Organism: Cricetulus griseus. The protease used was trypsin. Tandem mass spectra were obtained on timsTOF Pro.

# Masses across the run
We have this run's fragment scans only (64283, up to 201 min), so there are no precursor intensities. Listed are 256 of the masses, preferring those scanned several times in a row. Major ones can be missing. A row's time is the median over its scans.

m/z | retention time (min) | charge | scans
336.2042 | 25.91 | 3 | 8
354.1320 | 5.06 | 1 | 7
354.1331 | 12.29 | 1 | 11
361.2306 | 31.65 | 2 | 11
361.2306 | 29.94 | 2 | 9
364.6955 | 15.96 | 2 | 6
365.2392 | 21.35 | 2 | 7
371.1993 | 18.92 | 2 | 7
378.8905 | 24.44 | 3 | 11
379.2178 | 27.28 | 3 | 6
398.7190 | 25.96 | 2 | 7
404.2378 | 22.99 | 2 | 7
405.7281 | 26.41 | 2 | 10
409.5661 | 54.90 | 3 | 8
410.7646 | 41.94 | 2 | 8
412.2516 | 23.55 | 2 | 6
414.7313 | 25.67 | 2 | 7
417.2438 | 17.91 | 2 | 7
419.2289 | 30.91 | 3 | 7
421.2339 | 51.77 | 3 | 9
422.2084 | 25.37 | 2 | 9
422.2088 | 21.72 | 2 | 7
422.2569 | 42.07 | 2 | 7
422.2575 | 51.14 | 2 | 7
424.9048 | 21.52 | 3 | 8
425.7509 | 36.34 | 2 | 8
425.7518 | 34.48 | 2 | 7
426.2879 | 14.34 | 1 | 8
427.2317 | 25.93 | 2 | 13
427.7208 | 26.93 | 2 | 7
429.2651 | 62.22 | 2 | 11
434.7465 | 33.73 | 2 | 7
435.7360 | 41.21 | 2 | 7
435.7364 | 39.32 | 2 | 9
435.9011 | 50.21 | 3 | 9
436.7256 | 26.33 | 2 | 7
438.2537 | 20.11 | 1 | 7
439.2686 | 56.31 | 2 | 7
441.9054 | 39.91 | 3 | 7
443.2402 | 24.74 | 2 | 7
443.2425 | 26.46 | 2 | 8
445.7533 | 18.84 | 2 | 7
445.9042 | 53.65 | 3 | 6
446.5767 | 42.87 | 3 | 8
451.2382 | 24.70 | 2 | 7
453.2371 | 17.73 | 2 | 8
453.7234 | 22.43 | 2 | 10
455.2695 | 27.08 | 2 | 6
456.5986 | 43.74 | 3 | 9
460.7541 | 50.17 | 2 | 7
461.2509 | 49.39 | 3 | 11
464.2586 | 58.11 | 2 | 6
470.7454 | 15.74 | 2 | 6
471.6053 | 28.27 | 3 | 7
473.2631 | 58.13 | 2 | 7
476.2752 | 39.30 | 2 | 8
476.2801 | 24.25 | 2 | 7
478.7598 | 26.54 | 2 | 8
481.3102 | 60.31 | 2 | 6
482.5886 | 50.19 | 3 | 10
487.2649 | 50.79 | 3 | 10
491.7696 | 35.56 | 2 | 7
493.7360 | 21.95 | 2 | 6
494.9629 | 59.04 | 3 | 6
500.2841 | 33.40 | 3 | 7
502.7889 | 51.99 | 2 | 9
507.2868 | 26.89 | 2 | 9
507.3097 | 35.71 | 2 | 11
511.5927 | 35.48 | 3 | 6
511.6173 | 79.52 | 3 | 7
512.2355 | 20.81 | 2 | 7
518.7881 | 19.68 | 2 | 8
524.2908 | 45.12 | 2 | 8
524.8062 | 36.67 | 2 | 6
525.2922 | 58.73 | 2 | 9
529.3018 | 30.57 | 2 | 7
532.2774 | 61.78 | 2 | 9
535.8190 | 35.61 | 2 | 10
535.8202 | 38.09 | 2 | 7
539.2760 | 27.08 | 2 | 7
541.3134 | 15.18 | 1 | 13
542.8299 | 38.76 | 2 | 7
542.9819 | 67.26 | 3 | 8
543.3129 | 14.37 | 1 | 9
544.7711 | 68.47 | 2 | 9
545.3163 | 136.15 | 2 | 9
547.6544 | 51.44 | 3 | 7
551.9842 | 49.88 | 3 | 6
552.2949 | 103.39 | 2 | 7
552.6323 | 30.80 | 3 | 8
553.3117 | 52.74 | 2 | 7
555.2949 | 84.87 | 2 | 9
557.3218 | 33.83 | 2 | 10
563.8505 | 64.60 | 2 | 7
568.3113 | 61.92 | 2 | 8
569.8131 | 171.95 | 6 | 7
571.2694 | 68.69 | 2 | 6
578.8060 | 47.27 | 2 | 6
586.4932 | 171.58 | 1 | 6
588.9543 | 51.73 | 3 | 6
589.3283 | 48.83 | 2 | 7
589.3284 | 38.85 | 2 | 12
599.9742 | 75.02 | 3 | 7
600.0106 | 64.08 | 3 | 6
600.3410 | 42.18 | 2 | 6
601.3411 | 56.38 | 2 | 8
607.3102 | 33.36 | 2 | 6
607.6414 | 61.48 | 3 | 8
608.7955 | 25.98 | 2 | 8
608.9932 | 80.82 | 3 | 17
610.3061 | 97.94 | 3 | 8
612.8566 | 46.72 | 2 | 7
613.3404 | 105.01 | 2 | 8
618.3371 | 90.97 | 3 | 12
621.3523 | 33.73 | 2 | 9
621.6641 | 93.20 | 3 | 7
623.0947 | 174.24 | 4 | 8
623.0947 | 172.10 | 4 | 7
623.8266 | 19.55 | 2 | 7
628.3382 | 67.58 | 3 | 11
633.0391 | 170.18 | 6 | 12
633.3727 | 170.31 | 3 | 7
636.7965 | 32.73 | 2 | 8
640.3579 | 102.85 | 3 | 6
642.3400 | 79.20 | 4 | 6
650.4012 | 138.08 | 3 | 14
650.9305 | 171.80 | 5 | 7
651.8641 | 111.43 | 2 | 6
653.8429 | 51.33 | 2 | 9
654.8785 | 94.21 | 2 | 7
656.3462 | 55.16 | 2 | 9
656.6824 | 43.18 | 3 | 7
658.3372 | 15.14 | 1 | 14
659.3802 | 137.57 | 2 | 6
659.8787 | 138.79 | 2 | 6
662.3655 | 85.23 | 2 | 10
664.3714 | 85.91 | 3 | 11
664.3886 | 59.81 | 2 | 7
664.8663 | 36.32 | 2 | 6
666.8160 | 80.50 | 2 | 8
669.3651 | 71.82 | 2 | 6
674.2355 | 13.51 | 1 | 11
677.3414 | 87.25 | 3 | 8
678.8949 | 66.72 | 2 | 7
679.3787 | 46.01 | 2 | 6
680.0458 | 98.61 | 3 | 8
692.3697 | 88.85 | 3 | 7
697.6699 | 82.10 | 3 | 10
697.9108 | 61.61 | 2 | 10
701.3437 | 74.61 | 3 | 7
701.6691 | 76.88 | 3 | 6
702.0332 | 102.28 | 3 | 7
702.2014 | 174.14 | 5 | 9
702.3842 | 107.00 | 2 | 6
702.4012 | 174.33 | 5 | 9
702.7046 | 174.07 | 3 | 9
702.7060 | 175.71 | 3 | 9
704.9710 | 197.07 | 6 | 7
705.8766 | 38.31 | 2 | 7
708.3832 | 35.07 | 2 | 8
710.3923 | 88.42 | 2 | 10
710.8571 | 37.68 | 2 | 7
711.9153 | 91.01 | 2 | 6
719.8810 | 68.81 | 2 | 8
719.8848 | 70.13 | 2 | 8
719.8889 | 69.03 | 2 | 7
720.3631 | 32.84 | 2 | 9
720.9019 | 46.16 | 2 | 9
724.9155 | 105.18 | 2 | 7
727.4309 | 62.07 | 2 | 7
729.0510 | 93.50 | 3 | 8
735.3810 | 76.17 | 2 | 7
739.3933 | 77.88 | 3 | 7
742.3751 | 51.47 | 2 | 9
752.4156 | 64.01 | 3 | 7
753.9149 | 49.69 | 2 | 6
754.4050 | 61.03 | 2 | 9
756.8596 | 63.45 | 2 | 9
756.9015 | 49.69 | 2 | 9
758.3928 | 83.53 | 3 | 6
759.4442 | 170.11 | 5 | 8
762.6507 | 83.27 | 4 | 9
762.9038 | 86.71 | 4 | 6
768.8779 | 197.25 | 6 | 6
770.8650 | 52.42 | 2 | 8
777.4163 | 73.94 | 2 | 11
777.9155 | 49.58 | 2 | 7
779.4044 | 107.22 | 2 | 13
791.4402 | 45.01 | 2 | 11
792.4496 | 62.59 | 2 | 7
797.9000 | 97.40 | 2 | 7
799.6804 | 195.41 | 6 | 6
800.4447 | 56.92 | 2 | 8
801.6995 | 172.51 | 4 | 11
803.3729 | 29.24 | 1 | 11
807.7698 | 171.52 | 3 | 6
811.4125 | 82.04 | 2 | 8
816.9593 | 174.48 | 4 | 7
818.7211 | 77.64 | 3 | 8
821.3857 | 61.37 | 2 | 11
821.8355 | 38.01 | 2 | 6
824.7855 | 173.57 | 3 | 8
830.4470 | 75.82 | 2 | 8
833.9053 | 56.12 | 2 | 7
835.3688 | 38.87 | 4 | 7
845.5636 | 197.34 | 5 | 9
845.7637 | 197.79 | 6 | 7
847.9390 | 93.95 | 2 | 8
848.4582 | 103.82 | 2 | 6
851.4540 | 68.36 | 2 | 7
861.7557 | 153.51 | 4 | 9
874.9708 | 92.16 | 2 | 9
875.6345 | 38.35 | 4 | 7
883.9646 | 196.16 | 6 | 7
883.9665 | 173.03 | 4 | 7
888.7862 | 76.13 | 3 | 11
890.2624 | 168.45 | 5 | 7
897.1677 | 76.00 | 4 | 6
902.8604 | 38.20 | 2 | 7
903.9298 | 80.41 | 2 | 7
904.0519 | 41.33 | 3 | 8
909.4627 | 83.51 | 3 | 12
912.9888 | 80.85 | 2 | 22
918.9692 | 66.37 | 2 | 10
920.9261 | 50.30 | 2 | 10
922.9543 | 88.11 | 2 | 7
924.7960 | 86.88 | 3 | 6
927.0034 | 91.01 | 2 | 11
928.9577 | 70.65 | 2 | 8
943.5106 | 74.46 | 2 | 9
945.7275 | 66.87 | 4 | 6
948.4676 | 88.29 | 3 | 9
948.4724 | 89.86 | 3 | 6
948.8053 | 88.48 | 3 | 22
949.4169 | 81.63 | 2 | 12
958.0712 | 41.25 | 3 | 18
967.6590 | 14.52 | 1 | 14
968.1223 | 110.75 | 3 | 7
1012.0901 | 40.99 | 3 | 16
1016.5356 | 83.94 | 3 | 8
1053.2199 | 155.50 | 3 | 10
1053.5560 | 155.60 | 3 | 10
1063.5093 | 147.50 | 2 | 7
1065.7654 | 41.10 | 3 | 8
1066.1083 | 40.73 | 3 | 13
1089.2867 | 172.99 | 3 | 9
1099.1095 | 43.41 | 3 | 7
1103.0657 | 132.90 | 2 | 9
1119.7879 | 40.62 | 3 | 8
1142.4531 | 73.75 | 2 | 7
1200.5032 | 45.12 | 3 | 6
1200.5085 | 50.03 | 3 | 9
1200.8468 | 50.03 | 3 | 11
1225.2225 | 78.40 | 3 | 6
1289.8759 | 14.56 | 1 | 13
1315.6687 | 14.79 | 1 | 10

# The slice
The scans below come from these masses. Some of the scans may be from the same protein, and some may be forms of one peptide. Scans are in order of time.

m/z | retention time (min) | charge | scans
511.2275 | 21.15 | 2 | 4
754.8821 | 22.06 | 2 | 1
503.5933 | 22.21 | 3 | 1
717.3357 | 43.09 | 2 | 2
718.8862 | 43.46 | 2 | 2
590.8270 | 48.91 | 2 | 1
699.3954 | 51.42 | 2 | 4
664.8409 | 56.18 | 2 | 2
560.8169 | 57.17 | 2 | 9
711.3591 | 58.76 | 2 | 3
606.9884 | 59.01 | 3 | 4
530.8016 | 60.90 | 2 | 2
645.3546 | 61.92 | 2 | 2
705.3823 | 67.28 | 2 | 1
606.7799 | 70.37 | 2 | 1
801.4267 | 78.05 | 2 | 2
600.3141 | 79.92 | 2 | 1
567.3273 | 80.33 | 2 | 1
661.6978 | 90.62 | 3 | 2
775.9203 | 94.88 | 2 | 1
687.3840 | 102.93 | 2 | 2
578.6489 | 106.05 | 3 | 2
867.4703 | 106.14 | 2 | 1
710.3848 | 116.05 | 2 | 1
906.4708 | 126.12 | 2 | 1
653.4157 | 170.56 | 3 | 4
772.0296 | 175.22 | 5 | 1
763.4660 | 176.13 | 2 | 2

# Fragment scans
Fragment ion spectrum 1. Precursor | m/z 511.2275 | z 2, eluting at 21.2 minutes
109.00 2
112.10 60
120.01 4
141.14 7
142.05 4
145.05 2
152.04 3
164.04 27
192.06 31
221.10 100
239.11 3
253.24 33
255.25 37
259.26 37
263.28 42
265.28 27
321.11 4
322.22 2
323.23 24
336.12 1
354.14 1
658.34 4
Best candidate: not identified

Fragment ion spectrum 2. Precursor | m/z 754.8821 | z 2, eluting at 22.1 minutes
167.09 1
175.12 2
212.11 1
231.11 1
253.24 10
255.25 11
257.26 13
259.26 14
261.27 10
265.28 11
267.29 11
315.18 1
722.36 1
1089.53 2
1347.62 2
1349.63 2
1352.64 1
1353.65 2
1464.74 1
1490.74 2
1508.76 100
Best candidate: [TMTpro]-DSQSPNTATQR
Posterior probability: 90%
Alternative assignments: none found
Ion assignments: y(1) 175.12 | b(4) 722.36 | y(10) 1089.53 | precursor 1508.76

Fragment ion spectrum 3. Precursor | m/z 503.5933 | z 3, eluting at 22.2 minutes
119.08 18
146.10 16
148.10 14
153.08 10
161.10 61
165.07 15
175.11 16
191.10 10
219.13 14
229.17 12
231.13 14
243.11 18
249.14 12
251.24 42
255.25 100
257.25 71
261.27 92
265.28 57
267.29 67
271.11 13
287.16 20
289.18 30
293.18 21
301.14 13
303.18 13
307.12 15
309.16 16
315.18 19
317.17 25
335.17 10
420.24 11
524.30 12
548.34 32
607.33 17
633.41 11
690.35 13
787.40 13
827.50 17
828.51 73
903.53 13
Best candidate: [TMTpro]-DSQSPNTATQR
Posterior probability: 90%
Alternative assignments: none found
Ion assignments: y(2) 303.18 | b(1) 420.24 | a(3) 607.33 | y(6) 690.35 | y(7) 787.40

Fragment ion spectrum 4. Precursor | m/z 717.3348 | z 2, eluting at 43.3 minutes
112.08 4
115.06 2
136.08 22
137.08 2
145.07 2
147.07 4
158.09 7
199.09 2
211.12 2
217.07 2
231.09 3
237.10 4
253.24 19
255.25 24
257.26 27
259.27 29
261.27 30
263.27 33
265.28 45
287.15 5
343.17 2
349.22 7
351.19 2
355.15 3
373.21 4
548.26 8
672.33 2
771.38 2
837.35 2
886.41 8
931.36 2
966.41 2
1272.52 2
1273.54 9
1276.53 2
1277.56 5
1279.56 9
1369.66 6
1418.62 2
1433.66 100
Best candidate: [TMTpro]-YESSDVNC[Carbamidomethyl]R
Posterior probability: 90%
Alternative assignments: none found
Ion assignments: imm. Y 136.08 | y(1)-NH3 158.09 | y(4) 548.26 | b(4) 771.38 | y(7) 837.35 | b(5) 886.41 | y(8) 966.41 | precursor 1433.66

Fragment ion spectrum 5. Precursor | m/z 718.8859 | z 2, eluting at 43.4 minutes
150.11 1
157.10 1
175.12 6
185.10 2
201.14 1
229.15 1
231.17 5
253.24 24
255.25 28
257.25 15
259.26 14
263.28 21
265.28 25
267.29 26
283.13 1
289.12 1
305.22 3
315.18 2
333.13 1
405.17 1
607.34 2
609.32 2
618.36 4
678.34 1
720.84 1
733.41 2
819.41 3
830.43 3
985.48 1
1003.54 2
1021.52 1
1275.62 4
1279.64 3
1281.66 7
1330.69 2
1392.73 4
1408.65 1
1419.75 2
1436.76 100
Best candidate: [TMTpro]-SQSPDTTIQR
Posterior probability: 70%
Alternative assignments: other, probability 30%
Ion assignments: y(1) 175.12 | b(3) 607.34 | y(5) 618.36 | b(5) 819.41 | y(7) 830.43 | b(7) 1021.52 | precursor 1436.76

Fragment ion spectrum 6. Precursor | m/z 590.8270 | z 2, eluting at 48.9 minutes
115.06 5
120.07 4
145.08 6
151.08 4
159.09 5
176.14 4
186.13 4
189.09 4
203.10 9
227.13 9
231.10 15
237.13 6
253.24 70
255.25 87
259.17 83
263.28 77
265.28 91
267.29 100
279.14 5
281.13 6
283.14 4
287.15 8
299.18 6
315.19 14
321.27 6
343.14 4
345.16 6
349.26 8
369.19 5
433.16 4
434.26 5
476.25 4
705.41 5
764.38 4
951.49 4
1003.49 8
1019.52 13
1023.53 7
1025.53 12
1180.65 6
Best candidate: [TMTpro]-LASETEAR
Posterior probability: 60%
Alternative assignments: other, probability 40%
Ion assignments: y(4) 476.25 | b(4) 705.41 | precursor 1180.65

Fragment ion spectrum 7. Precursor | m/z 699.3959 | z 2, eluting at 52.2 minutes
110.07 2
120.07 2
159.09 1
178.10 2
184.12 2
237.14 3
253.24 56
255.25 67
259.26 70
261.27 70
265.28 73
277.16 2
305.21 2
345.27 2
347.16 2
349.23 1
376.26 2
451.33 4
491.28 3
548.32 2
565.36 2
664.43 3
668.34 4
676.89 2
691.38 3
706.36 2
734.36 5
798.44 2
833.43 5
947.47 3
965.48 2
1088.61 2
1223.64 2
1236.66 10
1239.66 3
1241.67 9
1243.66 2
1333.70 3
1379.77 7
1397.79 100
Best candidate: [TMTpro]-ADNEVNK[TMTpro]
Posterior probability: 90%
Alternative assignments: none found
Ion assignments: tag ion 305.21 | b(2) 491.28 | y(2) 565.36 | y(3) 664.43 | a(4) 706.36 | b(4) 734.36 | b(5) 833.43 | b(6) 947.47 | precursor 1397.79

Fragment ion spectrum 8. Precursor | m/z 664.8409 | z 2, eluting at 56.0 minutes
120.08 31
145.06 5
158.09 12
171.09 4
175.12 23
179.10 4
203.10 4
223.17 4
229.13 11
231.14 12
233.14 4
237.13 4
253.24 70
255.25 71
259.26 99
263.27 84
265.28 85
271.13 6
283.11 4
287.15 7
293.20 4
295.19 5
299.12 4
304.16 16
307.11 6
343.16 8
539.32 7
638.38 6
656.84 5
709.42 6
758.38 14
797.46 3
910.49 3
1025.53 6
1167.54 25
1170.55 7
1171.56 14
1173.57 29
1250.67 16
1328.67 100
Best candidate: [TMTpro]-SFVASNDER
Posterior probability: 90%
Alternative assignments: none found
Ion assignments: imm. F 120.08 | y(1)-NH3 158.09 | y(1) 175.12 | y(2) 304.16 | b(2) 539.32 | b(3) 638.38 | b(4) 709.42 | b(6) 910.49 | b(7) 1025.53 | precursor 1328.67

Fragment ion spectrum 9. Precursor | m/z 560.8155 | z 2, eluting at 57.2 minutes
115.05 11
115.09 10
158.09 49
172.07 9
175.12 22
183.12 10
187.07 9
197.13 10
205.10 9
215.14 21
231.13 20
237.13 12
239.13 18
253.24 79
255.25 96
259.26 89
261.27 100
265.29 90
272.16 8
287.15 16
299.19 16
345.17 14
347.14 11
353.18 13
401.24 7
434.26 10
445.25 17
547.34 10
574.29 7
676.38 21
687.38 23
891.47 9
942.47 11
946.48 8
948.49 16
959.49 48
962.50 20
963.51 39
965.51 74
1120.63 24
Best candidate: [TMTpro]-EIEVGGGR
Posterior probability: 80%
Alternative assignments: [TMTpro]-ELEAAQR, probability 10%
Another sequence also explains some of the peaks.
Ion assignments, taking the likeliest candidate: y(1)-NH3 158.09 | y(1) 175.12 | b(1) 434.26 | y(5) 445.25 | b(2) 547.34 | y(6) 574.29 | b(3) 676.38 | y(7) 687.38 | precursor 1120.63

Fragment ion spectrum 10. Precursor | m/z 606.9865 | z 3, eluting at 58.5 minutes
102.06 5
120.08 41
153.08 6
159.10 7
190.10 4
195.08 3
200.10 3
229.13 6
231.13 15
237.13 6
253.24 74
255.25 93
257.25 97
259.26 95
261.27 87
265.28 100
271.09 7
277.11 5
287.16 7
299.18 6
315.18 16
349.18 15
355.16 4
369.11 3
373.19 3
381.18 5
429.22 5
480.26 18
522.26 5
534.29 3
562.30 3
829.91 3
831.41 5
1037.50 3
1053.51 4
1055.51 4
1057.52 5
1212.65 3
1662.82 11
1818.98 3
Best candidate: [TMTpro]-DNEEK[TMTpro]DSAFR
Posterior probability: 60%
Alternative assignments: other, probability 40%
Ion assignments: imm. F 120.08 | y(4) 480.26 | b(2) 534.29

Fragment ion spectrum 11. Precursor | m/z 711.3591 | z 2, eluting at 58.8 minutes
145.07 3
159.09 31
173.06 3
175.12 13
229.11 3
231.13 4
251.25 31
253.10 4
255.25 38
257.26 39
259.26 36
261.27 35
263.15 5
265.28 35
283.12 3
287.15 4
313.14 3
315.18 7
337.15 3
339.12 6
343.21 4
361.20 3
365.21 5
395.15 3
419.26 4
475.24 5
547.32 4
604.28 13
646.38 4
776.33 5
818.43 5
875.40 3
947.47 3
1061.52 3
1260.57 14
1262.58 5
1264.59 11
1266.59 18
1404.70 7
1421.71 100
Best candidate: [TMTpro]-NQVGDENWR
Posterior probability: 99%
Alternative assignments: none found
Ion assignments: imm. W 159.09 | y(1) 175.12 | y(2) 361.20 | b(1) 419.26 | y(3) 475.24 | b(2) 547.32 | y(4) 604.28 | b(3) 646.38 | y(6) 776.33 | b(5) 818.43 | y(7) 875.40 | b(6) 947.47 | b(7) 1061.52 | precursor 1421.71

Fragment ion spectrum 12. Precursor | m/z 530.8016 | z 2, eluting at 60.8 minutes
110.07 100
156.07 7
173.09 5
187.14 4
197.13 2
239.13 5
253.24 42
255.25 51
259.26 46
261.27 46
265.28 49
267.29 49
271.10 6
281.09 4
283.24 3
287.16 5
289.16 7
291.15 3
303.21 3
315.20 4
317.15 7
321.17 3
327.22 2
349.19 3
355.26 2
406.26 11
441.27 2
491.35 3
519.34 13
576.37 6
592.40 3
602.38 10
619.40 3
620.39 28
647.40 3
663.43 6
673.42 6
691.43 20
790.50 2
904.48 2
Best candidate: [TMTpro]-TLTAVHD
Posterior probability: 95%
Alternative assignments: none found
Ion assignments: imm. H 110.07 | y(2) 271.10 | b(1) 406.26 | a(2) 491.35 | b(2) 519.34 | a(3) 592.40 | b(3)-H2O 602.38 | b(3) 620.39 | a(4) 663.43 | b(4)-H2O 673.42 | b(4) 691.43 | b(5) 790.50

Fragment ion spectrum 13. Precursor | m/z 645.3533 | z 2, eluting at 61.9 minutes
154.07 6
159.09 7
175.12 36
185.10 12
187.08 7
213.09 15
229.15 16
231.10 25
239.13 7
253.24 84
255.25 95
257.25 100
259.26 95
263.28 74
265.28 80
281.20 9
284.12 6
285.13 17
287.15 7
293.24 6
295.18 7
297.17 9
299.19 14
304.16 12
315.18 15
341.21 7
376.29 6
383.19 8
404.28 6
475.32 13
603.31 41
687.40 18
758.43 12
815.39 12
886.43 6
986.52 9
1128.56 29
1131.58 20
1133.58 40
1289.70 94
Best candidate: [TMTpro]-VAPDAVEER
Posterior probability: 99%
Alternative assignments: none found
Ion assignments: y(1) 175.12 | y(2) 304.16 | a(1) 376.29 | b(1) 404.28 | b(2) 475.32 | y(5) 603.31 | b(4) 687.40 | b(5) 758.43 | y(7) 815.39 | y(8) 886.43 | precursor 1289.70

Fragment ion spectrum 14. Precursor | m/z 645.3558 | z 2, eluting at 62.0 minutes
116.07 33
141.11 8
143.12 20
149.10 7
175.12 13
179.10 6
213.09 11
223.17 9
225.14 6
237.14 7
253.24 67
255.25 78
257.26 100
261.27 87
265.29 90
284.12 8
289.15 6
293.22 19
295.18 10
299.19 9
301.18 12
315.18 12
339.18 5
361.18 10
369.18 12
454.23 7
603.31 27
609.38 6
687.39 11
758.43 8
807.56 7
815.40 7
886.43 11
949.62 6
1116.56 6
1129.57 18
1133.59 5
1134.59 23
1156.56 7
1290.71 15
Same precursor as scan 13 and at about the same time. Shared peaks include that scan's b(4), b(5), y(1), y(5), y(7) and y(8).
Best candidate: [TMTpro]-VAPDAVEER
Posterior probability: 90%
Alternative assignments: none found
Ion assignments: y(1) 175.12 | y(5) 603.31 | b(4) 687.39 | b(5) 758.43 | y(7) 815.40 | y(8) 886.43

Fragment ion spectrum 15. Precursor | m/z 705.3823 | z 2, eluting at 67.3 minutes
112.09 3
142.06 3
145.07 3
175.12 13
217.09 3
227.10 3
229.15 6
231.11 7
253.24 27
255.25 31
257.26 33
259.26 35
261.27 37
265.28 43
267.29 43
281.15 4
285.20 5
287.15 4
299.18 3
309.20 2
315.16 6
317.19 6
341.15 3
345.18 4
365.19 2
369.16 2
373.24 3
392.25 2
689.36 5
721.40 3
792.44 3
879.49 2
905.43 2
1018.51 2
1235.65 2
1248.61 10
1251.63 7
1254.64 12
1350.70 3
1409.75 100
Best candidate: [TMTpro]-SLSEASVAADR
Posterior probability: 90%
Alternative assignments: none found
Ion assignments: imm. R-NH3 112.09 | y(1) 175.12 | y(7)++ 345.18 | b(1) 392.25 | y(7) 689.36 | b(4) 721.40 | b(5) 792.44 | b(6) 879.49 | y(9) 905.43 | y(10) 1018.51 | b(10) 1235.65 | precursor 1409.75

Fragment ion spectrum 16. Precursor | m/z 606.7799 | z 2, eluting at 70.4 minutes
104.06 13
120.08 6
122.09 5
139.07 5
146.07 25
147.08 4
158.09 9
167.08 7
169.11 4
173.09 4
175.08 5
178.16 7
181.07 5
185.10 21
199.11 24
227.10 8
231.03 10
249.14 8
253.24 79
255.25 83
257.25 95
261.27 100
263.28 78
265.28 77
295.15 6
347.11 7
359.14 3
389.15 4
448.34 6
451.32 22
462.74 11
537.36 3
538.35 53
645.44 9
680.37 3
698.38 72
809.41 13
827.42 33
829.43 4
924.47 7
Best candidate: [Acetyl]-MDPEC[Carbamidomethyl]SK[TMTpro]
Posterior probability: 99%
Alternative assignments: none found
Ion assignments: imm. M 104.06 | a(1) 146.07 | y(1) 451.32 | y(5)++ 462.74 | y(2) 538.35 | y(3)-H2O 680.37 | y(3) 698.38 | y(4)-H2O 809.41 | y(4) 827.42 | y(5) 924.47

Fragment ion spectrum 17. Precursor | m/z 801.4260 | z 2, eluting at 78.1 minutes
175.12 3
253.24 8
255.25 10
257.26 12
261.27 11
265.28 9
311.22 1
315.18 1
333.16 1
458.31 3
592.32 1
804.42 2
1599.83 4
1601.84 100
Best candidate: [TMTpro]-EASPNPEDGIIR
Posterior probability: 90%
Alternative assignments: none found
Ion assignments: y(1) 175.12 | y(4) 458.31 | b(3) 592.32 | precursor 1601.84

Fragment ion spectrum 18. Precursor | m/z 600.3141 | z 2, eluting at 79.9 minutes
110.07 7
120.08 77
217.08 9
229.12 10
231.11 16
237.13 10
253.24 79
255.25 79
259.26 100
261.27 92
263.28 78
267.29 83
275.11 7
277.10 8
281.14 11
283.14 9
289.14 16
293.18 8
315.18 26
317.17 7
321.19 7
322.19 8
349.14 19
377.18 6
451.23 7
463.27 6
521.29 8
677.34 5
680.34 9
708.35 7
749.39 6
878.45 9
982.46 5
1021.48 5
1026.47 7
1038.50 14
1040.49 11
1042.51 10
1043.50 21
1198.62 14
Best candidate: [TMTpro]-SELDEFR
Posterior probability: 90%
Alternative assignments: none found
Ion assignments: imm. F 120.08 | y(2) 322.19 | y(3) 451.23 | b(2) 521.29 | b(4) 749.39 | b(5) 878.45

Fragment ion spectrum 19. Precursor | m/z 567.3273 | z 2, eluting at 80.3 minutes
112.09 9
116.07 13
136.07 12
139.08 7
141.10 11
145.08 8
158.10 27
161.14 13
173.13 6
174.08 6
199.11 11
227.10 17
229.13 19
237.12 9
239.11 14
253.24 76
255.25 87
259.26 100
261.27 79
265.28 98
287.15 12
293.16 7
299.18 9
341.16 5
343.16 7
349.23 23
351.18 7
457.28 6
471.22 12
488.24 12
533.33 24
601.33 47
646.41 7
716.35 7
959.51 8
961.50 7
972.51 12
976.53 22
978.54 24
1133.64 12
Best candidate: [TMTpro]-LDIPESR
Posterior probability: 90%
Alternative assignments: none found
Ion assignments: imm. R-NH3 112.09 | y(1)-NH3 158.10 | y(4)-NH3 471.22 | y(4) 488.24 | b(2) 533.33 | y(5) 601.33 | b(3) 646.41 | y(6) 716.35 | precursor 1133.64

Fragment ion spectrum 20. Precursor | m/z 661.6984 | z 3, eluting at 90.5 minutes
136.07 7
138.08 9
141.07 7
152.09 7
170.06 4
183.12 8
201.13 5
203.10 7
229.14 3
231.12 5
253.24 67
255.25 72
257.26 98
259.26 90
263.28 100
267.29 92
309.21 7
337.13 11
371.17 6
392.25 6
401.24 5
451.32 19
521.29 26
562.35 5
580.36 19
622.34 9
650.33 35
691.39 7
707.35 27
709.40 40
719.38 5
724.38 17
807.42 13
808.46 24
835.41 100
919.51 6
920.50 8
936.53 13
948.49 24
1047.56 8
Best candidate: [TMTpro]-SEEGQLVQVEEK[TMTpro]
Posterior probability: 99%
Alternative assignments: none found
Ion assignments: b(1) 392.25 | y(1) 451.32 | b(2) 521.29 | y(2)-H2O 562.35 | y(2) 580.36 | a(3) 622.34 | b(3) 650.33 | y(3)-H2O 691.39 | b(4) 707.35 | y(3) 709.40 | a(5) 807.42 | y(4) 808.46 | b(5) 835.41 | y(5)-NH3 919.51 | a(6) 920.50 | y(5) 936.53 | b(6) 948.49 | b(7) 1047.56

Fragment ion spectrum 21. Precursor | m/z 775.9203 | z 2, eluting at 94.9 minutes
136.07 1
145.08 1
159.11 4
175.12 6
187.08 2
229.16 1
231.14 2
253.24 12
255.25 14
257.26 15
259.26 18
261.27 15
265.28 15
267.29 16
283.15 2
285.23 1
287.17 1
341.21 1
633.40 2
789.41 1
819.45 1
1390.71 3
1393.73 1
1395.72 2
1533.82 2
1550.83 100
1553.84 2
Best candidate: [TMTpro]-SQLEGLEESVR
Posterior probability: 90%
Alternative assignments: none found
Ion assignments: y(1) 175.12 | b(3) 633.40 | y(7) 789.41 | b(5) 819.45 | precursor 1550.83

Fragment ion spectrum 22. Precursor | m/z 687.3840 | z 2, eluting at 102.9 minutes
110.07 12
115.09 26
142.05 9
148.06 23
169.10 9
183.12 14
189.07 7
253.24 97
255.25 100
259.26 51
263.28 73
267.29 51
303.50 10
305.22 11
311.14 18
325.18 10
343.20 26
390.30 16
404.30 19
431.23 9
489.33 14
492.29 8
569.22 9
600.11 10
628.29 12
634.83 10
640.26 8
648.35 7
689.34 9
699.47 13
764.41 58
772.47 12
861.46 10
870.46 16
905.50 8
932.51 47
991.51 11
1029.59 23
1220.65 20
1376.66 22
Best candidate: [TMTpro]-VTSGDPAVPQV
Posterior probability: 90%
Alternative assignments: none found
Ion assignments: y(3)-H2O 325.18 | y(3) 343.20 | b(5) 764.41 | b(6) 861.46 | b(7) 932.51

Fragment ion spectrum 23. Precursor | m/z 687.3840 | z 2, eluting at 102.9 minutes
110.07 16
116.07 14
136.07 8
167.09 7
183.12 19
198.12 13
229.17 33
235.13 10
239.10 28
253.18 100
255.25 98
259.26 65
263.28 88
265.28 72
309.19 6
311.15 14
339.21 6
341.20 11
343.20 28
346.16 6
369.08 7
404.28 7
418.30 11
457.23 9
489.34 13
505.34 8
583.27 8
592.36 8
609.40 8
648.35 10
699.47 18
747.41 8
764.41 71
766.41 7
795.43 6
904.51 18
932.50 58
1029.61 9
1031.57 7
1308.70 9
Same precursor as scan 22 and at about the same time. Shared peaks include scan 22's b(5), b(7) and y(3).
Best candidate: [TMTpro]-VTSGDPAVPQV
Posterior probability: 98%
Alternative assignments: none found
Ion assignments: y(3) 343.20 | b(1) 404.28 | b(3) 592.36 | b(5) 764.41 | a(7) 904.51 | b(7) 932.50 | b(8) 1031.57

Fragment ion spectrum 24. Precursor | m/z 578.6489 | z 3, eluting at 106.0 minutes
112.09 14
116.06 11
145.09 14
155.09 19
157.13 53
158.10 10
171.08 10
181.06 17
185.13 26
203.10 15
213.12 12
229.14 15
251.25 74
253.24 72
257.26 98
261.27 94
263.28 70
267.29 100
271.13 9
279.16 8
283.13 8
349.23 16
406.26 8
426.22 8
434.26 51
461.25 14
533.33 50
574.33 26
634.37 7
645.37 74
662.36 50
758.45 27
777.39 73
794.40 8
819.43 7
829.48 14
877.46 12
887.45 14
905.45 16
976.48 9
Best candidate: [TMTpro]-EVEDQALALATNR
Posterior probability: 99%
Alternative assignments: none found
Ion assignments: y(5)-NH3++ 279.16 | a(1) 406.26 | b(1) 434.26 | y(4) 461.25 | b(2) 533.33 | y(5) 574.33 | a(3) 634.37 | y(6) 645.37 | b(3) 662.36 | y(7) 758.45 | b(4) 777.39 | y(8) 829.48 | a(5) 877.46 | b(5)-H2O 887.45 | b(5) 905.45 | b(6) 976.48

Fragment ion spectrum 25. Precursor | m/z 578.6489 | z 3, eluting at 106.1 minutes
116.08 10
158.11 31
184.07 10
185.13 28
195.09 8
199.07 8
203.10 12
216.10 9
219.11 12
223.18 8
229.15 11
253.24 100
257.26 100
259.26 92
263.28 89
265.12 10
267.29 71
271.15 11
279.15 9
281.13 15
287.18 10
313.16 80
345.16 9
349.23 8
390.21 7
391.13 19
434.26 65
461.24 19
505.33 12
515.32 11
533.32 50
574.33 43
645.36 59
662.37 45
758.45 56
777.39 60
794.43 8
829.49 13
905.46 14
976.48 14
The same precursor as scan 24 and at about the same time. The peaks in common include scan 24's b(4), b(5), b(6), y(4), y(5), y(6), y(7) and y(8).
Best candidate: [TMTpro]-EVEDQALALATNR
Posterior probability: 99%
Alternative assignments: none found
Ion assignments: y(2)-H2O 271.15 | y(3) 390.21 | b(1) 434.26 | y(4) 461.24 | a(2) 505.33 | b(2) 533.32 | y(5) 574.33 | y(6) 645.36 | b(3) 662.37 | y(7) 758.45 | b(4) 777.39 | y(8) 829.49 | b(5) 905.46 | b(6) 976.48

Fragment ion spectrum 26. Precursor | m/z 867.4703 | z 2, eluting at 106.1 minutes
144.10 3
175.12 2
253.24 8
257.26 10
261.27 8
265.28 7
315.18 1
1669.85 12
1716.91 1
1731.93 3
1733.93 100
Best candidate: [TMTpro]-EVEDQALALATNR
Posterior probability: 60%
Alternative assignments: other, probability 40%
Ion assignments: y(1) 175.12 | precursor 1733.93

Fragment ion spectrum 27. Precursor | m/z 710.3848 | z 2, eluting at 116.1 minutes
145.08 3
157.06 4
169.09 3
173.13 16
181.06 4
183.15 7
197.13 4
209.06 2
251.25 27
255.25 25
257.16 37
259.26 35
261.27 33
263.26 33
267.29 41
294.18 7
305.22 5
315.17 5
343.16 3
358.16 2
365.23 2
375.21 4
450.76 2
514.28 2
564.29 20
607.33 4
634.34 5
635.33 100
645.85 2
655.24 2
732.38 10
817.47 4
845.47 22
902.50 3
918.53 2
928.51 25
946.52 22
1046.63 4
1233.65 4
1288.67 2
Best candidate: [TMTpro]-SGDAPLTVNEL
Posterior probability: 99%
Alternative assignments: none found
Ion assignments: TVN internal 315.17 | y(3)-NH3 358.16 | b(3) 564.29 | a(4) 607.33 | b(4) 635.33 | b(5) 732.38 | a(6) 817.47 | b(6) 845.47 | a(7) 918.53 | b(7)-H2O 928.51 | b(7) 946.52 | b(10) 1288.67

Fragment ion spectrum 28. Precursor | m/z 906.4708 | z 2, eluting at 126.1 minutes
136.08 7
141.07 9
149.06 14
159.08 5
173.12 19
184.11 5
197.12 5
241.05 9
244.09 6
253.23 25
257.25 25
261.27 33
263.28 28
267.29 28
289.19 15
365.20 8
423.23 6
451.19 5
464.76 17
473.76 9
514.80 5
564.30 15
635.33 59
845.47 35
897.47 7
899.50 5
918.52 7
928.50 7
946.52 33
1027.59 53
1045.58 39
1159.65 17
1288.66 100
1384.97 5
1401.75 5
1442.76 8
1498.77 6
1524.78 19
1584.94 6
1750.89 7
Against scan 27, the neutral mass is about 392.17 Da heavier. Recurring here: scan 27's b(3), b(4), b(6), b(7) and b(10).
Best candidate: [TMTpro]-SGDAPLTVNELGTAY
Posterior probability: 99%
Alternative assignments: none found
Ion assignments: imm. Y 136.08 | GT-H2O internal 141.07 | GT internal 159.08 | NE internal 244.09 | b(3) 564.30 | b(4) 635.33 | b(6) 845.47 | precursor-H2O++ 897.47 | a(7) 918.52 | b(7)-H2O 928.50 | b(7) 946.52 | b(8) 1045.58 | b(10) 1288.66 | b(11) 1401.75

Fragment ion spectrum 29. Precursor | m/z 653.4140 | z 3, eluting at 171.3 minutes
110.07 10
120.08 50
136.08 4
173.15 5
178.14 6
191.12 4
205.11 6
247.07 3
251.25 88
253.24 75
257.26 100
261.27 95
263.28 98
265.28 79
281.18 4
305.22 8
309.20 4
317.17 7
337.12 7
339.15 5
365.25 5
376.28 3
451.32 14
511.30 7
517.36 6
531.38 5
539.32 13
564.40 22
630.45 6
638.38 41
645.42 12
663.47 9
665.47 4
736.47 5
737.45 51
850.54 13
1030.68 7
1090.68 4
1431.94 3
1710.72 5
Best candidate: [TMTpro]-AYVVLGQFLVLK[TMTpro]
Posterior probability: 99%
Alternative assignments: none found
Ion assignments: imm. F 120.08 | imm. Y 136.08 | y(1) 451.32 | b(2) 539.32 | y(2) 564.40 | b(3) 638.38 | y(3) 663.47 | b(4) 737.45 | b(5) 850.54

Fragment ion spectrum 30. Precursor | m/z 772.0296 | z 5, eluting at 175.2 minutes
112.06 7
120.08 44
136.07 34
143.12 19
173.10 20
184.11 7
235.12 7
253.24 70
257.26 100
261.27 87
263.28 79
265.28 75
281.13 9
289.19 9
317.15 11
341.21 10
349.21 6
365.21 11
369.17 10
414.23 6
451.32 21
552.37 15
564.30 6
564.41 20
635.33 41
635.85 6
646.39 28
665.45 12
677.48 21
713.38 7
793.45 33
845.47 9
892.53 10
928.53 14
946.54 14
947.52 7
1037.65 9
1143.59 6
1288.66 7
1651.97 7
Against scan 28, this peptide measures about 2044.18 Da heavier. Recurring here: that scan's b(3), b(4), b(6) and b(10).
Best candidate: [TMTpro]-SGDAPLTVNELGTAYVSATTGAVATALGLNALTK[TMTpro]
Posterior probability: 60%
Alternative assignments: other, probability 40%
Ion assignments: imm. Y 136.07 | y(1) 451.32 | y(2) 552.37 | b(3) 564.30 | b(4) 635.33 | y(3) 665.45 | b(6) 845.47 | b(10) 1288.66

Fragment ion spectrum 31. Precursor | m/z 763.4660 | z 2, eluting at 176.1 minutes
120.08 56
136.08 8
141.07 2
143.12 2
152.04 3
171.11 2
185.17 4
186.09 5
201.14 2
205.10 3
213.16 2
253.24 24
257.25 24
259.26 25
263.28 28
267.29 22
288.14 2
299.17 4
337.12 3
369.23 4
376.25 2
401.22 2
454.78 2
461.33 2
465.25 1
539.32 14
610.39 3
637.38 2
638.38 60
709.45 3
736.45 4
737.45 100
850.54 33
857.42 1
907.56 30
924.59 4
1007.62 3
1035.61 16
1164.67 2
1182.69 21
Against scan 29, the neutral mass is about 432.30 Da lighter. The peaks in common include scan 29's b(2), b(3), b(4) and b(5).
Best candidate: [TMTpro]-AYVVLGQFLVL
Posterior probability: 99%
Alternative assignments: none found
Ion assignments: imm. F 120.08 | imm. Y 136.08 | LG internal 171.11 | y(2)-H2O 213.16 | LGQ internal 299.17 | b(1) 376.25 | b(2) 539.32 | a(3) 610.39 | b(3) 638.38 | a(4) 709.45 | b(4) 737.45 | b(5) 850.54 | b(6) 907.56 | a(7) 1007.62 | b(7) 1035.61 | b(8)-H2O 1164.67 | b(8) 1182.69

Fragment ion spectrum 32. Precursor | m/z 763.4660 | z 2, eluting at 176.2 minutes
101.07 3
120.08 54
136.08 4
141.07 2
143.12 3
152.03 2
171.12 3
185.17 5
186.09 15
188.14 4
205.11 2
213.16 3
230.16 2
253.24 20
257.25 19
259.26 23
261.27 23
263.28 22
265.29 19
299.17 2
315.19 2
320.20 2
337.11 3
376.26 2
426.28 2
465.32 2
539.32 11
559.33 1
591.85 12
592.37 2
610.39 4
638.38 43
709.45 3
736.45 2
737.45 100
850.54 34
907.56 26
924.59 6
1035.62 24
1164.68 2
Same precursor as scan 31 and at about the same time. The peaks in common include that scan's b(1), b(2), b(3), b(4), b(5), b(6) and b(7).
Best candidate: [TMTpro]-AYVVLGQFLVL
Posterior probability: 99%
Alternative assignments: none found
Ion assignments: imm. F 120.08 | imm. Y 136.08 | GQ internal 186.09 | y(2)-H2O 213.16 | LGQ internal 299.17 | b(1) 376.26 | b(2) 539.32 | a(3) 610.39 | b(3) 638.38 | b(4) 737.45 | b(5) 850.54 | b(6) 907.56 | b(7) 1035.62 | b(8)-H2O 1164.68

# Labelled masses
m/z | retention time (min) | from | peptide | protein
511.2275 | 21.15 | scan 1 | no label | -
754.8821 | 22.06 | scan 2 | [TMTpro]-DSQSPNTATQR | a variant or close relative of Transportin-1 (A0A061IFX0)
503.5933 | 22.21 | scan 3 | [TMTpro]-DSQSPNTATQR | a variant or close relative of Transportin-1 (A0A061IFX0)
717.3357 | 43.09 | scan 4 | [TMTpro]-YESSDVNC[Carbamidomethyl]R | Abcc5
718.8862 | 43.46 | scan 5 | [TMTpro]-SQSPDTTIQR (uncertain) | Transportin-1 (A0A061IFX0), if the peptide is right
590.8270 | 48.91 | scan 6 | [TMTpro]-LASETEAR (uncertain) | Abcc5, if the peptide is right
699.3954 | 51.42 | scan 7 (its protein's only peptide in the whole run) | [TMTpro]-ADNEVNK[TMTpro] | Phospholipid-transporting ATPase (A0A061HZG7) (rests on one peptide)
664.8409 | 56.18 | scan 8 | [TMTpro]-SFVASNDER | Plxnb2
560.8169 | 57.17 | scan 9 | [TMTpro]-EIEVGGGR (uncertain) | Rps7, if the peptide is right
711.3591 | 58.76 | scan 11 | [TMTpro]-NQVGDENWR | Transportin-1 (A0A061IFX0)
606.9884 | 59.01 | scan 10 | [TMTpro]-DNEEK[TMTpro]DSAFR (uncertain) | Transportin-1 (A0A061IFX0), if the peptide is right
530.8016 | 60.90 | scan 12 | [TMTpro]-TLTAVHD | Rps7
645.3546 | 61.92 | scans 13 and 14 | [TMTpro]-VAPDAVEER | Nop9
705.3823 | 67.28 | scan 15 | [TMTpro]-SLSEASVAADR | Abcc5
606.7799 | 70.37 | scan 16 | [Acetyl]-MDPEC[Carbamidomethyl]SK[TMTpro] | Brat1
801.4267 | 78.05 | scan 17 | [TMTpro]-EASPNPEDGIIR | Plxnb2
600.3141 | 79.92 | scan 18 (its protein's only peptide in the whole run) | [TMTpro]-SELDEFR | Centrosomal protein of 55 kDa (A0A8C2M3T8) (rests on one peptide)
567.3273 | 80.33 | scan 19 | [TMTpro]-LDIPESR | Plxnb2
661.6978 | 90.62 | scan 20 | [TMTpro]-SEEGQLVQVEEK[TMTpro] | Abcc5
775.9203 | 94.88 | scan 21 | [TMTpro]-SQLEGLEESVR | Plxnb2
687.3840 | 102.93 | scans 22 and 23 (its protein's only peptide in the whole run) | [TMTpro]-VTSGDPAVPQV | Ereg (rests on one peptide)
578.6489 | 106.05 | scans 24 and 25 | [TMTpro]-EVEDQALALATNR | Nop9
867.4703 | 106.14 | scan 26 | [TMTpro]-EVEDQALALATNR (uncertain) | Nop9, if the peptide is right
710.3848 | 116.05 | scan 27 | [TMTpro]-SGDAPLTVNEL | Sideroflexin-1 (A0A061ICT4)
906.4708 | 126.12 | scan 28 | [TMTpro]-SGDAPLTVNELGTAY | Sideroflexin-1 (A0A061ICT4)
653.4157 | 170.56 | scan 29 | [TMTpro]-AYVVLGQFLVLK[TMTpro] | Banf1
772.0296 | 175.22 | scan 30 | [TMTpro]-SGDAPLTVNELGTAYVSATTGAVATALGLNALTK[TMTpro] (uncertain) | Sideroflexin-1 (A0A061ICT4), if the peptide is right
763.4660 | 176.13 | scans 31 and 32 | [TMTpro]-AYVVLGQFLVL | Banf1

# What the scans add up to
- Scans 2, 3 and 11: 2 peptides of Transportin-1 (H671_2g5755, A0A061IFX0) or of its close relatives. Scans 5 and 10 may belong here too.
- Scans 4, 15 and 20: 3 peptides of ATP-binding cassette sub-family C member 5 (Abcc5, A0A9J7JGL1). These scans cover residues 139-147, 461-471 and 829-840 of its 1441 residues. Scan 6 may belong here too.
- Scans 8, 17, 19 and 21: 4 peptides of Plexin-B2 (Plxnb2, A0A8C2MRK5). These scans cover residues 142-150, 650-661, 1239-1249 and 1305-1311 of its 1841 residues.
- Scans 13, 14, 24 and 25: 2 peptides of NOP9 nucleolar protein (Nop9, A0A8C2MLV3). These scans cover residues 75-83 and 93-105 of its 642 residues. Scan 26 may belong here too.
- Scans 27 and 28: 2 peptides of Sideroflexin-1 (H671_3g8534, A0A061ICT4). These scans cover residues 374-388 of its 559 residues. Scan 30 may belong here too.
- Scans 29, 31 and 32: 2 peptides of Barrier-to-autointegration factor (Banf1, G3I2F5). These scans cover residues 42-53 of its 89 residues.